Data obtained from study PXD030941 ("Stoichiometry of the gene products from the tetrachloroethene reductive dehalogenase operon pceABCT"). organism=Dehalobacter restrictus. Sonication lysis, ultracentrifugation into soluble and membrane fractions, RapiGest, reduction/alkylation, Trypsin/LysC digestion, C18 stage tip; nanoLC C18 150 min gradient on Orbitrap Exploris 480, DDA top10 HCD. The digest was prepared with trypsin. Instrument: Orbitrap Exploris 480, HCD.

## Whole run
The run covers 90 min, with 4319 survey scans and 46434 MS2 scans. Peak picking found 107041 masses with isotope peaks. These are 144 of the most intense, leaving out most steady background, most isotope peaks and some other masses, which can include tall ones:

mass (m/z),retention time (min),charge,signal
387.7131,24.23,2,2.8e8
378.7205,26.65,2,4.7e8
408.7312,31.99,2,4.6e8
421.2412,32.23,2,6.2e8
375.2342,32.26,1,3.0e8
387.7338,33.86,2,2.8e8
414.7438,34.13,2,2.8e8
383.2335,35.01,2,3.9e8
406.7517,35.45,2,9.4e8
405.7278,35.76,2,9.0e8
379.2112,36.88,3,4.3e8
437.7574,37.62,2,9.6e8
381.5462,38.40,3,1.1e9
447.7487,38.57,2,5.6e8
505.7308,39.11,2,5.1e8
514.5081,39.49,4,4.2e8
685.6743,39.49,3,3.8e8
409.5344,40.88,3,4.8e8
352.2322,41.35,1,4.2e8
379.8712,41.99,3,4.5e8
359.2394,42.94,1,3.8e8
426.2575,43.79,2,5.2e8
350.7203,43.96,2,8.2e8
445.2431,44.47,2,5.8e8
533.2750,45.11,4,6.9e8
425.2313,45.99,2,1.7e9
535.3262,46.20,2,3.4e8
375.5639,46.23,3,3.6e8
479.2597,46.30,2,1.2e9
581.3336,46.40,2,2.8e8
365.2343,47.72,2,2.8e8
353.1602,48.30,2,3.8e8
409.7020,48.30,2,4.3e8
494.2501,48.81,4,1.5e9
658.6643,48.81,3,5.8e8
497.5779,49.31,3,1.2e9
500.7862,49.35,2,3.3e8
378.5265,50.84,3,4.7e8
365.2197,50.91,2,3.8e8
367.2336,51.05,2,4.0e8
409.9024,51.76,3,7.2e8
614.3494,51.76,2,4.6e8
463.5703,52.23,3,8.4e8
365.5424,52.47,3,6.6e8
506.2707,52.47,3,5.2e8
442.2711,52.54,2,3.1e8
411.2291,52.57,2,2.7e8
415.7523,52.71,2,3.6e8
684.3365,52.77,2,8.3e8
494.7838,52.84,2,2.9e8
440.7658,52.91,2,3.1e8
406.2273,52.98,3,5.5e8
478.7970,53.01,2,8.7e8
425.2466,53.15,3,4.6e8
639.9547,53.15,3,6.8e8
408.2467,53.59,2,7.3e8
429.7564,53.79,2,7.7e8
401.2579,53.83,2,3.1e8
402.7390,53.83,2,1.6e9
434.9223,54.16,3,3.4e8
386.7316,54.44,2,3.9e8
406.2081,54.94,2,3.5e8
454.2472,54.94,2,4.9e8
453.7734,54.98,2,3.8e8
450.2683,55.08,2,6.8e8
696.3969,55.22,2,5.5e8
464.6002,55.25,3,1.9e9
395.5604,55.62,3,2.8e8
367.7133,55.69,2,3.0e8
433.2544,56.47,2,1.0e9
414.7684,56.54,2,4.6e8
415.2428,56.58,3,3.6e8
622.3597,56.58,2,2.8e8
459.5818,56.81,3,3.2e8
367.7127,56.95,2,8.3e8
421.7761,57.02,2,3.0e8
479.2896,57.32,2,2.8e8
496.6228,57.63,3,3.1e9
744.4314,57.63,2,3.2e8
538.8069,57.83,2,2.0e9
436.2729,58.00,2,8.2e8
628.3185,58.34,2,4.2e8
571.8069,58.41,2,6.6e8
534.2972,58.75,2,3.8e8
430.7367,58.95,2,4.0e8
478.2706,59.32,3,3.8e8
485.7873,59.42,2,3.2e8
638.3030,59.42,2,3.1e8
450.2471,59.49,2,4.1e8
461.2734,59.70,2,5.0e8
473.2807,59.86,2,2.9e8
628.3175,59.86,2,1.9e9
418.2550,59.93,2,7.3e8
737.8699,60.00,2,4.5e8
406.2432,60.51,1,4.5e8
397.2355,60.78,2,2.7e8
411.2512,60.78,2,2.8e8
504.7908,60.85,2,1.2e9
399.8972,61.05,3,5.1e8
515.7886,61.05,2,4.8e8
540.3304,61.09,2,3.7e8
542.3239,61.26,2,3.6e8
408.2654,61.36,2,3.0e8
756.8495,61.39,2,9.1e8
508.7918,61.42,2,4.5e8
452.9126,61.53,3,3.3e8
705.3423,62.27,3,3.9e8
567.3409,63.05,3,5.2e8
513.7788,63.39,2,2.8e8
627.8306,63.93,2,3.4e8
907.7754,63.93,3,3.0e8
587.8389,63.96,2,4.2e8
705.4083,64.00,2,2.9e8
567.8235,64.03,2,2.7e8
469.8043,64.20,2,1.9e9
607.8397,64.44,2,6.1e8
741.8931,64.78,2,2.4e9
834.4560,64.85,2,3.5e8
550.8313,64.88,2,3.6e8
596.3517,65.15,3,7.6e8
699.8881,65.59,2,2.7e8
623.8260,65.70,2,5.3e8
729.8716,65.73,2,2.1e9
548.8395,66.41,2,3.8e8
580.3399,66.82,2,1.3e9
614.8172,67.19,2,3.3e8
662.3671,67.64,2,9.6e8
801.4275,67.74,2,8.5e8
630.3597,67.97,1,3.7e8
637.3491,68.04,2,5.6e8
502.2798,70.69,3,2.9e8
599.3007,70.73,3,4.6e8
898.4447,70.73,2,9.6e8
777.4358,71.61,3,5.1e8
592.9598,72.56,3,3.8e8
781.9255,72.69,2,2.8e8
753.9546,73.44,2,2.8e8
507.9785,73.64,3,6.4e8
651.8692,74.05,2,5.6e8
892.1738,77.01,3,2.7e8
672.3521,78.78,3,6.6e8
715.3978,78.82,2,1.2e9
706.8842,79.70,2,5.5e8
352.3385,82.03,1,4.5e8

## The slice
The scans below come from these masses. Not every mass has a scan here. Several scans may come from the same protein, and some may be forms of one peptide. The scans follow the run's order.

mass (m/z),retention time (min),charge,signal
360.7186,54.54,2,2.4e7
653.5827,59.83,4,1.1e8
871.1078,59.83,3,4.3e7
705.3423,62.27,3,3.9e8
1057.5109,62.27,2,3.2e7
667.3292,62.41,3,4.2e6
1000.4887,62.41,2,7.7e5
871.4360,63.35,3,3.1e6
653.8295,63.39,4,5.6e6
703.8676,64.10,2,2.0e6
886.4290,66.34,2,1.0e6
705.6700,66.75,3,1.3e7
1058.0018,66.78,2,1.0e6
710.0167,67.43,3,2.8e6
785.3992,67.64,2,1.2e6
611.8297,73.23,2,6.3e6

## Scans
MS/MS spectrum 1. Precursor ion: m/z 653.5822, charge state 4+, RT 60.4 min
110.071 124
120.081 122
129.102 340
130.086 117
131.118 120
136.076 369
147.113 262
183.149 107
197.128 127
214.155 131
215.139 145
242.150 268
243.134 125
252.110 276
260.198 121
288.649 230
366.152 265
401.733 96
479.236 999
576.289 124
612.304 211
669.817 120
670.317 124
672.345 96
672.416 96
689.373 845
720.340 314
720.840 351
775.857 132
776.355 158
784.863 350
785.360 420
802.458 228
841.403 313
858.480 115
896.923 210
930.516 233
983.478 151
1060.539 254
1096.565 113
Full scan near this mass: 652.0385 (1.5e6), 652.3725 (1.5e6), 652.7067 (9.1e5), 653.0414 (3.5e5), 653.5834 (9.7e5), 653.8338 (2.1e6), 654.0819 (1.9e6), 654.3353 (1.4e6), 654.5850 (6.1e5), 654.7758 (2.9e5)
Fragment annotation:
- 110.07: imm H
- 129.10: y1-H2O
- 130.09: y1-NH3
- 136.08: imm Y
- 147.11: y1
- 214.16: internal-LQ-CO
- 215.14: internal-IE-CO
- 242.15: internal-LQ
- 243.13: internal-IE
- 252.11: b2
- 260.20: y2
- 288.65: b5(2+)
- 366.15: b3
- 401.73: b7(2+)
- 479.24: b4
- 576.29: b5
- 612.30: y10(2+)
- 669.82: y11(2+)
- 670.32: y11(2+) M+1
- 672.35: b6-NH3
- 672.42: y5
- 689.37: b6
- 720.34: y12(2+)
- 720.84: y12(2+) M+1
- 775.86: y13-H2O(2+)
- 776.36: y13-NH3(2+)
- 784.86: y13(2+)
- 785.36: y13(2+) M+1
- 802.46: b7
- 841.40: y14(2+)
- 858.48: y7
- 896.92: y15-NH3(2+)
- 930.52: b8
- 1060.54: y9
Likeliest peptide: NHNIPLLQIETDYSDADRQQIK
Certainty: 99%

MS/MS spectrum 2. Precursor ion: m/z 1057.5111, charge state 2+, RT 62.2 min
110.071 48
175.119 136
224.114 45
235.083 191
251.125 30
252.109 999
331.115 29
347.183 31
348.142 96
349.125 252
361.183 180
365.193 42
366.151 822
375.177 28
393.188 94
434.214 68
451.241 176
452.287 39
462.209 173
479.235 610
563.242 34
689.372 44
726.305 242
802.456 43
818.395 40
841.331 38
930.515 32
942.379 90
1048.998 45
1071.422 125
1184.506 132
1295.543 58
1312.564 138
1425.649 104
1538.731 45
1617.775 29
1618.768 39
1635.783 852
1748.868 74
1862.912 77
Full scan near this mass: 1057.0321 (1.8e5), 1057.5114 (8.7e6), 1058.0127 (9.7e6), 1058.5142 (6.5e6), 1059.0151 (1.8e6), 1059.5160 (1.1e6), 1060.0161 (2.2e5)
Compared with scan 1, this peptide measures about 497.29 Da lighter. Recurring here: that scan's b2, b3, b4, b6, b7 and b8. Shifted by that mass: that scan's y5 to 175.12 (y1 here), y7 to 361.18 (y3 here), y9 to 563.24 (y5 here).
Fragment annotation:
- 110.07: imm H
- 175.12: y1
- 224.11: a2
- 235.08: b2-NH3
- 252.11: b2
- 348.14: b3-H2O
- 349.13: b3-NH3
- 361.18: y3
- 365.19: internal-HNI
- 366.15: b3
- 451.24: a4
- 452.29: internal-PLLQ
- 462.21: b4-NH3
- 479.24: b4
- 563.24: y5
- 689.37: b6
- 726.31: y6
- 802.46: b7
- 818.40: y14(2+)
- 841.33: y7
- 930.52: b8
- 942.38: y8
- 1049.00: precursor-NH3(2+)
- 1071.42: y9
- 1184.51: y10
- 1295.54: y11-NH3
- 1312.56: y11
- 1425.65: y12
- 1538.73: y13
- 1617.78: y14-H2O
- 1618.77: y14-NH3
- 1635.78: y14
- 1748.87: y15
- 1862.91: y16
Likeliest peptide: NHNIPLLQIETDYSDADR
Certainty: 99%

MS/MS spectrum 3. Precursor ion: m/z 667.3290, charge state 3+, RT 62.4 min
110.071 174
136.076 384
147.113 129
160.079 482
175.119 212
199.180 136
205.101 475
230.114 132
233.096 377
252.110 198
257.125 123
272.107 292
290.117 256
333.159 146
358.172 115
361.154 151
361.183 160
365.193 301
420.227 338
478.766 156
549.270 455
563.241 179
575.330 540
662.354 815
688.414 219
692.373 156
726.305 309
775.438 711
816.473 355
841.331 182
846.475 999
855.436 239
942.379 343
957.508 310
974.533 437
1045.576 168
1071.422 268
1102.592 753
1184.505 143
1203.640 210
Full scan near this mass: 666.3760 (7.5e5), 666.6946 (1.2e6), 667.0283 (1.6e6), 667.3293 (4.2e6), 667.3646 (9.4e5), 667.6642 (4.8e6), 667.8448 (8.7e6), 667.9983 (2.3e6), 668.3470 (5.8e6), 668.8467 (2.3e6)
Against scan 2, the neutral mass is about 114.04 Da lighter. Recurring here: that scan's y1, y3, y5, y6, y7, y8, y9 and y10. Moved by the same mass: scan 2's b3 to 252.11 (b2 here), b4 to 365.19 (b3 here), b6 to 575.33 (b5 here), b7 to 688.41 (b6 here), b8 to 816.47 (b7 here).
Fragment annotation:
- 110.07: imm H
- 136.08: imm Y
- 175.12: y1
- 252.11: b2
- 361.18: y3
- 365.19: b3
- 563.24: y5
- 575.33: b5
- 688.41: b6
- 726.31: y6
- 816.47: b7
- 841.33: y7
- 942.38: y8
- 1071.42: y9
- 1184.51: y10
Likeliest peptide: HNIPLLQIETDYSDADR
Certainty: 99%

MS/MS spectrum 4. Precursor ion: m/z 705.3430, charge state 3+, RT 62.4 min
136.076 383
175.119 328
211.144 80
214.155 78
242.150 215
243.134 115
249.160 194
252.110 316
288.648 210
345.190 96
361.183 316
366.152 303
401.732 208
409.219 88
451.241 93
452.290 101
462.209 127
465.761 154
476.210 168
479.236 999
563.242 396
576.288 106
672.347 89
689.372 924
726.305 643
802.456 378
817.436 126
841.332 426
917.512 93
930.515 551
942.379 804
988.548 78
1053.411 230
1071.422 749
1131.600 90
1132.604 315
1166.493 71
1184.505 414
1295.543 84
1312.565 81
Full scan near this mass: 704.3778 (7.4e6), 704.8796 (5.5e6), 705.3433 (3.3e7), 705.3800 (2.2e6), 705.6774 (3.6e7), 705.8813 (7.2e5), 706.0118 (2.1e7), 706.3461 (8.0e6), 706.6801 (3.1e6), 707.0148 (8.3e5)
The same neutral mass as scan 2, at another charge and at about the same time. The peaks in common include that scan's y3, y5, y6, y7, y8, y9, y10 and y11.
Fragment annotation:
- 136.08: imm Y
- 175.12: y1
- 211.14: internal-IP
- 214.16: internal-LQ-CO
- 242.15: internal-LQ
- 243.13: internal-IE
- 252.11: b2
- 288.65: b5(2+)
- 345.19: b6(2+)
- 361.18: y3
- 366.15: b3
- 401.73: b7(2+)
- 451.24: a4
- 452.29: internal-PLLQ
- 462.21: b4-NH3
- 465.76: b8(2+)
- 476.21: y4
- 479.24: b4
- 563.24: y5
- 576.29: b5
- 672.35: b6-NH3
- 689.37: b6
- 726.31: y6
- 802.46: b7
- 841.33: y7
- 930.52: b8
- 942.38: y8
- 1053.41: y9-H2O
- 1071.42: y9
- 1166.49: y10-H2O
- 1184.51: y10
- 1295.54: y11-NH3
- 1312.57: y11
Likeliest peptide: NHNIPLLQIETDYSDADR
Certainty: 99%

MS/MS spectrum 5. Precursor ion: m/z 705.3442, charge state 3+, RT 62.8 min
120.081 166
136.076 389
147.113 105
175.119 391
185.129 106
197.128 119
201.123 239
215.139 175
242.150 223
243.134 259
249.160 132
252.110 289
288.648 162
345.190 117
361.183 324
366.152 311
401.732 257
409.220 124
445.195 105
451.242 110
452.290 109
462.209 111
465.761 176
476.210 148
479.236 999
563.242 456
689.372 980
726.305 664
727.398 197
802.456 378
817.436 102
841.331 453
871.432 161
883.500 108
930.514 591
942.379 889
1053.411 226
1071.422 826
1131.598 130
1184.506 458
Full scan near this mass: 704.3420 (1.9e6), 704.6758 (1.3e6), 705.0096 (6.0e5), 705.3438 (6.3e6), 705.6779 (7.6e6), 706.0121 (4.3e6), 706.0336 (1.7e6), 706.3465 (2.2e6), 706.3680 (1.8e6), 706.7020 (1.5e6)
Same neutral mass as scan 2, at another charge. The peaks in common include that scan's y1, y3, y5, y6, y7, y8, y9 and y10.
Fragment annotation:
- 136.08: imm Y
- 175.12: y1
- 215.14: internal-IE-CO
- 242.15: internal-LQ
- 243.13: internal-IE
- 252.11: b2
- 288.65: b5(2+)
- 345.19: b6(2+)
- 361.18: y3
- 366.15: b3
- 401.73: b7(2+)
- 451.24: a4
- 452.29: internal-PLLQ
- 462.21: b4-NH3
- 465.76: b8(2+)
- 476.21: y4
- 479.24: b4
- 563.24: y5
- 689.37: b6
- 726.31: y6
- 802.46: b7
- 841.33: y7
- 930.51: b8
- 942.38: y8
- 1053.41: y9-H2O
- 1071.42: y9
- 1184.51: y10
Likeliest peptide: NHNIPLLQIETDYSDADR
Certainty: 99%

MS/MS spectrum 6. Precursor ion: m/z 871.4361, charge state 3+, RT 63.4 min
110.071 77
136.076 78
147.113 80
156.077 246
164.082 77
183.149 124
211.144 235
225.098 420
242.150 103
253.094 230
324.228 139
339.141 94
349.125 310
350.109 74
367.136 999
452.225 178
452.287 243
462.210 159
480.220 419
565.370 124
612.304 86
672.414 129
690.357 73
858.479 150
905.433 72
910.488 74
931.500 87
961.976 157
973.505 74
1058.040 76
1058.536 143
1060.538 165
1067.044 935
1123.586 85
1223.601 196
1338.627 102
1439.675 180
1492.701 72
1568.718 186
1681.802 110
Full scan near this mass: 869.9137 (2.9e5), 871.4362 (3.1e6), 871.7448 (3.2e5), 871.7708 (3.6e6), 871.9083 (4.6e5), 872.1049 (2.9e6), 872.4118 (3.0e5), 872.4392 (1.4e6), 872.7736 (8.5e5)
Compared with scan 1, this peptide measures about 0.99 Da heavier. Recurring here: that scan's y1, y5, y7, y9 and y10(2+). Shifted by that mass: scan 1's b2 to 253.09, b3 to 367.14, b4 to 480.22, b6 to 690.36, b8 to 931.50.
Fragment annotation:
- 110.07: imm H
- 136.08: imm Y
- 147.11: y1
- 183.15: internal-IP-CO
- 211.14: internal-IP
- 225.10: a2
- 242.15: internal-LQ
- 253.09: b2
- 324.23: internal-IPL
- 339.14: a3
- 349.13: b3-H2O
- 350.11: b3-NH3
- 367.14: b3
- 452.23: a4
- 452.29: internal-PLLQ
- 462.21: b4-H2O
- 480.22: b4
- 565.37: internal-PLLQI
- 612.30: y10(2+)
- 672.41: y5
- 690.36: b6
- 858.48: y7
- 905.43: y15(2+)
- 931.50: b8
- 961.98: y16(2+)
- 973.51: y8
- 1058.04: y18-H2O(2+)
- 1058.54: y18-NH3(2+)
- 1060.54: y9
- 1067.04: y18(2+)
- 1123.59: y19(2+)
- 1223.60: y10
- 1338.63: y11
- 1439.68: y12
- 1568.72: y13
- 1681.80: y14
Likeliest peptide: N[Deamidated]HNIPLLQIETDYSDADRQQIK
Certainty: 98%

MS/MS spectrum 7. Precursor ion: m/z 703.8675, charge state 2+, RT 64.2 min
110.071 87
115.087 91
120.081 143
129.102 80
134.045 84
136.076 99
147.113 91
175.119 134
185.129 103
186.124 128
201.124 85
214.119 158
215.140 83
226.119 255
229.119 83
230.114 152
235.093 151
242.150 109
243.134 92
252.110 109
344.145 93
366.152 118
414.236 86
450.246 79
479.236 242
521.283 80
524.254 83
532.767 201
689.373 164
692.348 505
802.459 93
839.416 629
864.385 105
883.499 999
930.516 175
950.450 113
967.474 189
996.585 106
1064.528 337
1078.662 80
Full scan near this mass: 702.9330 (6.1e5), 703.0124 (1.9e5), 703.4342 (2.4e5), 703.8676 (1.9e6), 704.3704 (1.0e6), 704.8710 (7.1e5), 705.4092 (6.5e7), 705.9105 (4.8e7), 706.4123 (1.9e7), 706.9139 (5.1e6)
Against scan 4, the neutral mass is about 707.29 Da lighter. Recurring here: scan 4's b2, b3, b4, b6, b7 and b8. Moved by the same mass: that scan's y7 to 134.05 (y1 here), y8 to 235.09 (y2 here).
Fragment annotation:
- 110.07: imm H
- 134.05: y1
- 235.09: y2
- 252.11: b2
- 366.15: b3
- 479.24: b4
- 689.37: b6
- 802.46: b7
- 930.52: b8
Likeliest peptide: NHNIPLLQIETD
Certainty: 99%

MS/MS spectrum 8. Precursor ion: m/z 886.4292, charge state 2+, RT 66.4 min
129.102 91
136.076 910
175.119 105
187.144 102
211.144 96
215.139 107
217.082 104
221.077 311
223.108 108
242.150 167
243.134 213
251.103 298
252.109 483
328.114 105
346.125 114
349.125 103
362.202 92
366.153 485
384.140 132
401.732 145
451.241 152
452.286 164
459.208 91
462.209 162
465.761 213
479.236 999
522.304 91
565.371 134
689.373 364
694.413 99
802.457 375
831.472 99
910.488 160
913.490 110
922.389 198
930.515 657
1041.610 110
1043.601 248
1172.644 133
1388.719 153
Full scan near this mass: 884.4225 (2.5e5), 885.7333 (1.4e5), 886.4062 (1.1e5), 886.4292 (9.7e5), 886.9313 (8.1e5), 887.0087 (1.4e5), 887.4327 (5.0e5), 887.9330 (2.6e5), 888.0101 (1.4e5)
Against scan 4, the neutral mass is about 342.16 Da lighter. The peaks in common include scan 4's b2, b3, b4, b6, b7, b7(2+), b8 and b8(2+). Shifted by that mass: scan 4's y5 to 221.08 (y2 here), y6 to 384.14 (y3 here).
Fragment annotation:
- 136.08: imm Y
- 211.14: internal-IP
- 215.14: internal-IE-CO
- 217.08: internal-TD
- 221.08: y2
- 223.11: internal-YS-CO
- 242.15: internal-LQ
- 243.13: internal-IE
- 251.10: internal-YS
- 252.11: b2
- 328.11: internal-ETD-H2O
- 346.13: internal-ETD
- 349.13: b3-NH3
- 366.15: b3
- 384.14: y3
- 401.73: b7(2+)
- 451.24: a4
- 452.29: internal-PLLQ
- 459.21: internal-IETD
- 462.21: b4-NH3
- 465.76: b8(2+)
- 479.24: b4
- 522.30: b9(2+)
- 565.37: internal-PLLQI
- 689.37: b6
- 694.41: internal-PLLQIE
- 802.46: b7
- 913.49: b8-NH3
- 930.52: b8
- 1043.60: b9
- 1172.64: b10
- 1388.72: b12
Likeliest peptide: NHNIPLLQIETDYSD
Certainty: 99%

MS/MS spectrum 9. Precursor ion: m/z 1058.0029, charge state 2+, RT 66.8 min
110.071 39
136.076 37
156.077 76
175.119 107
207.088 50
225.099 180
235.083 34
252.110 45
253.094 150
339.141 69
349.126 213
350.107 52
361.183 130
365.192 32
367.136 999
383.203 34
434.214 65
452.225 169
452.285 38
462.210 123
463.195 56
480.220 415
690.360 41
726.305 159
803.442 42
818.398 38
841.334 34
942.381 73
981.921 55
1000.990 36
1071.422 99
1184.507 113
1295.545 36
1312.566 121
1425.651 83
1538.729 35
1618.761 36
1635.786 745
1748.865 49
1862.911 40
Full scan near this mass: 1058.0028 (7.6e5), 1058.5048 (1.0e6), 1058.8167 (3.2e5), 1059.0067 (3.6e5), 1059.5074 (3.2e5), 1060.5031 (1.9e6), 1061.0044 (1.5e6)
Against scan 5, this peptide measures about 0.98 Da heavier. Recurring here: scan 5's y1, y3, y6, y7, y8, y9 and y10. Moved by the same mass: that scan's b2 to 253.09, b3 to 367.14, b4 to 480.22, b6 to 690.36, b7 to 803.44.
Fragment annotation:
- 110.07: imm H
- 136.08: imm Y
- 175.12: y1
- 225.10: a2
- 235.08: b2-H2O
- 252.11: internal-HN
- 253.09: b2
- 339.14: a3
- 349.13: b3-H2O
- 350.11: b3-NH3
- 361.18: y3
- 365.19: internal-HNI
- 367.14: b3
- 452.23: a4
- 452.29: internal-PLLQ
- 462.21: b4-H2O
- 463.20: b4-NH3
- 480.22: b4
- 690.36: b6
- 726.31: y6
- 803.44: b7
- 818.40: y14(2+)
- 841.33: y7
- 942.38: y8
- 1071.42: y9
- 1184.51: y10
- 1295.55: y11-NH3
- 1312.57: y11
- 1425.65: y12
- 1538.73: y13
- 1618.76: y14-NH3
- 1635.79: y14
- 1748.87: y15
- 1862.91: y16
Likeliest peptide: N[Deamidated]HNIPLLQIETDYSDADR
Certainty: 85%
Lower-ranked matches: NHN[Deamidated]IPLLQIETDYSDADR (10%)

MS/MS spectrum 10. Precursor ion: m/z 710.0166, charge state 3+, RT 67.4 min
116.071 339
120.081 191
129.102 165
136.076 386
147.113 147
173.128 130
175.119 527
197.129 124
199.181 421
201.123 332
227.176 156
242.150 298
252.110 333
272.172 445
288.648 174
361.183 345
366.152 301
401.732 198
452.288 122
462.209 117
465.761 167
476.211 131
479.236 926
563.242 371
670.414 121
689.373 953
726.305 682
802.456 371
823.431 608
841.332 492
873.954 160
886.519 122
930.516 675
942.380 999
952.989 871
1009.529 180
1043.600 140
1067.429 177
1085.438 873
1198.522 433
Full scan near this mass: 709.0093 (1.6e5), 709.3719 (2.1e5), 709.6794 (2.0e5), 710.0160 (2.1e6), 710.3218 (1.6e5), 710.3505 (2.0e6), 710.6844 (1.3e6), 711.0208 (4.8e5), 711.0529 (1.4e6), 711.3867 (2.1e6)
Compared with scan 5, this peptide measures about 14.02 Da heavier. Recurring here: scan 5's b8(2+), y1, y3, y4, y5, y6, y7 and y8. Moved by the same mass: scan 5's y9 to 1085.44, y10 to 1198.52.
Fragment annotation:
- 136.08: imm Y
- 175.12: y1
- 199.18: internal-LL-CO
- 227.18: internal-LL
- 242.15: internal-LQ
- 252.11: b2
- 288.65: b5(2+)
- 361.18: y3
- 366.15: b3
- 401.73: b7(2+)
- 452.29: internal-PLLQ
- 462.21: b4-NH3
- 465.76: b8(2+)
- 476.21: y4
- 479.24: b4
- 563.24: y5
- 689.37: b6
- 726.31: y6
- 802.46: b7
- 841.33: y7
- 930.52: b8
- 942.38: y8
- 1043.60: b9
- 1067.43: y9-H2O
- 1085.44: y9
- 1198.52: y10
Likeliest peptide: NHNIPLLQIE[Methyl]TDYSDADR
Certainty: 90%

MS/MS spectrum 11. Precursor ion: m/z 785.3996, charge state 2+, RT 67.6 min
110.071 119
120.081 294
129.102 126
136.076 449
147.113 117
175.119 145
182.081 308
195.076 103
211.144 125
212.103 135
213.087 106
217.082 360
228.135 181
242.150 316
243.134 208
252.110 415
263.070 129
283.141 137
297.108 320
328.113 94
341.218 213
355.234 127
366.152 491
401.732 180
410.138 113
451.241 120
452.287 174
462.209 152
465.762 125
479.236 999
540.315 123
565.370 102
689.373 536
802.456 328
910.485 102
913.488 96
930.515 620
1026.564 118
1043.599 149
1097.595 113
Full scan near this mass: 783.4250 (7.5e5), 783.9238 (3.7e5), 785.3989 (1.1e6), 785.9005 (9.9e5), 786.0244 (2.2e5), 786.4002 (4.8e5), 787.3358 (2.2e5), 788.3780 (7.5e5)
Relative to scan 7, this peptide measures about 163.06 Da heavier. The peaks in common include that scan's b2, b3, b4, b6, b7 and b8. Moved by the same mass: scan 7's y1 to 297.11 (y2 here).
Fragment annotation:
- 110.07: imm H
- 136.08: imm Y
- 182.08: y1
- 211.14: internal-IP
- 217.08: internal-TD
- 228.14: internal-NI
- 242.15: internal-LQ
- 243.13: internal-IE
- 252.11: b2
- 297.11: y2
- 355.23: internal-LLQ
- 366.15: b3
- 401.73: b7(2+)
- 451.24: a4
- 452.29: internal-PLLQ
- 462.21: b4-NH3
- 465.76: b8(2+)
- 479.24: b4
- 565.37: internal-PLLQI
- 689.37: b6
- 802.46: b7
- 913.49: b8-NH3
- 930.52: b8
- 1026.56: b9-NH3
- 1043.60: b9
Likeliest peptide: NHNIPLLQIETDY
Certainty: 99%

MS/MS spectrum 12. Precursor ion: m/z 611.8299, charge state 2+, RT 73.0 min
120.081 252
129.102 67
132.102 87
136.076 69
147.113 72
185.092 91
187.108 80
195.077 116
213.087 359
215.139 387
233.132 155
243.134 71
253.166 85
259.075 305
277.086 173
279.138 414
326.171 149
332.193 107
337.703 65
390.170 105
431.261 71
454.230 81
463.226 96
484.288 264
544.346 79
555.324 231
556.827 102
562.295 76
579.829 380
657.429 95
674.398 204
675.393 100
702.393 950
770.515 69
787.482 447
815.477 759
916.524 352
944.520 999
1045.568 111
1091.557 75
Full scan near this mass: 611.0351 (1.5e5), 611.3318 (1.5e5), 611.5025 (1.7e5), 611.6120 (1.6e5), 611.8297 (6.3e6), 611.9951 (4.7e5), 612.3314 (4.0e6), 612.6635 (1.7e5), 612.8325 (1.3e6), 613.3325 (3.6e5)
Fragment annotation:
- 120.08: imm F
- 132.10: y1
- 215.14: y2-CH4SO
- 243.13: internal-LE
- 253.17: b2-NH3
- 259.08: internal-EM[Oxidation]-H2O
- 277.09: internal-EM[Oxidation]
- 279.14: y2
- 390.17: y3-H2O
- 484.29: b4
- 555.32: b5
- 579.83: precursor-CH4SO(2+)
- 674.40: a6
- 702.39: b6
- 787.48: a7
- 815.48: b7
- 916.52: a8
- 944.52: b8
- 1045.57: y9-CH4SO
- 1091.56: b9
Likeliest peptide: LRVDAFLEM[Oxidation]L
Certainty: 99%

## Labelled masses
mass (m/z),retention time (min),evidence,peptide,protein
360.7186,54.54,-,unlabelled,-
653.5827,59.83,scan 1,NHNIPLLQIETDYSDADRQQIK,2-hydroxyacyl-CoA dehydratase (A0A857DJ96)
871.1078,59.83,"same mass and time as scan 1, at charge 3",NHNIPLLQIETDYSDADRQQIK,2-hydroxyacyl-CoA dehydratase (A0A857DJ96)
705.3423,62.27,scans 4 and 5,NHNIPLLQIETDYSDADR,2-hydroxyacyl-CoA dehydratase (A0A857DJ96)
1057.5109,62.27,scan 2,NHNIPLLQIETDYSDADR,2-hydroxyacyl-CoA dehydratase (A0A857DJ96)
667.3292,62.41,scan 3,HNIPLLQIETDYSDADR,2-hydroxyacyl-CoA dehydratase (A0A857DJ96)
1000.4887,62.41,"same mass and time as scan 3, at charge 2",HNIPLLQIETDYSDADR,2-hydroxyacyl-CoA dehydratase (A0A857DJ96)
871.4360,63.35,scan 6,N[Deamidated]HNIPLLQIETDYSDADRQQIK,2-hydroxyacyl-CoA dehydratase (A0A857DJ96)
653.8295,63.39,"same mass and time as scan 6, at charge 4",N[Deamidated]HNIPLLQIETDYSDADRQQIK,2-hydroxyacyl-CoA dehydratase (A0A857DJ96)
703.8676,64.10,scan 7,NHNIPLLQIETD,2-hydroxyacyl-CoA dehydratase (A0A857DJ96)
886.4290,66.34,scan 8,NHNIPLLQIETDYSD,2-hydroxyacyl-CoA dehydratase (A0A857DJ96)
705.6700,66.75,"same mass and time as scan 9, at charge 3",N[Deamidated]HNIPLLQIETDYSDADR (site uncertain),2-hydroxyacyl-CoA dehydratase (A0A857DJ96)
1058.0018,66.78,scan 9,N[Deamidated]HNIPLLQIETDYSDADR (site uncertain),2-hydroxyacyl-CoA dehydratase (A0A857DJ96)
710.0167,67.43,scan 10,NHNIPLLQIE[Methyl]TDYSDADR,2-hydroxyacyl-CoA dehydratase (A0A857DJ96)
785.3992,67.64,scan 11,NHNIPLLQIETDY,2-hydroxyacyl-CoA dehydratase (A0A857DJ96)
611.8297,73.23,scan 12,LRVDAFLEM[Oxidation]L,2-hydroxyacyl-CoA dehydratase (A0A857DJ96)

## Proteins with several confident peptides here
- Scans 1, 2, 3, 4, 5, 6, 7, 8, 9, 10, 11 and 12: 7 peptides of 2-hydroxyacyl-CoA dehydratase (GQ588_12615, A0A857DJ96). These scans cover residues 349-380 of its 380 residues.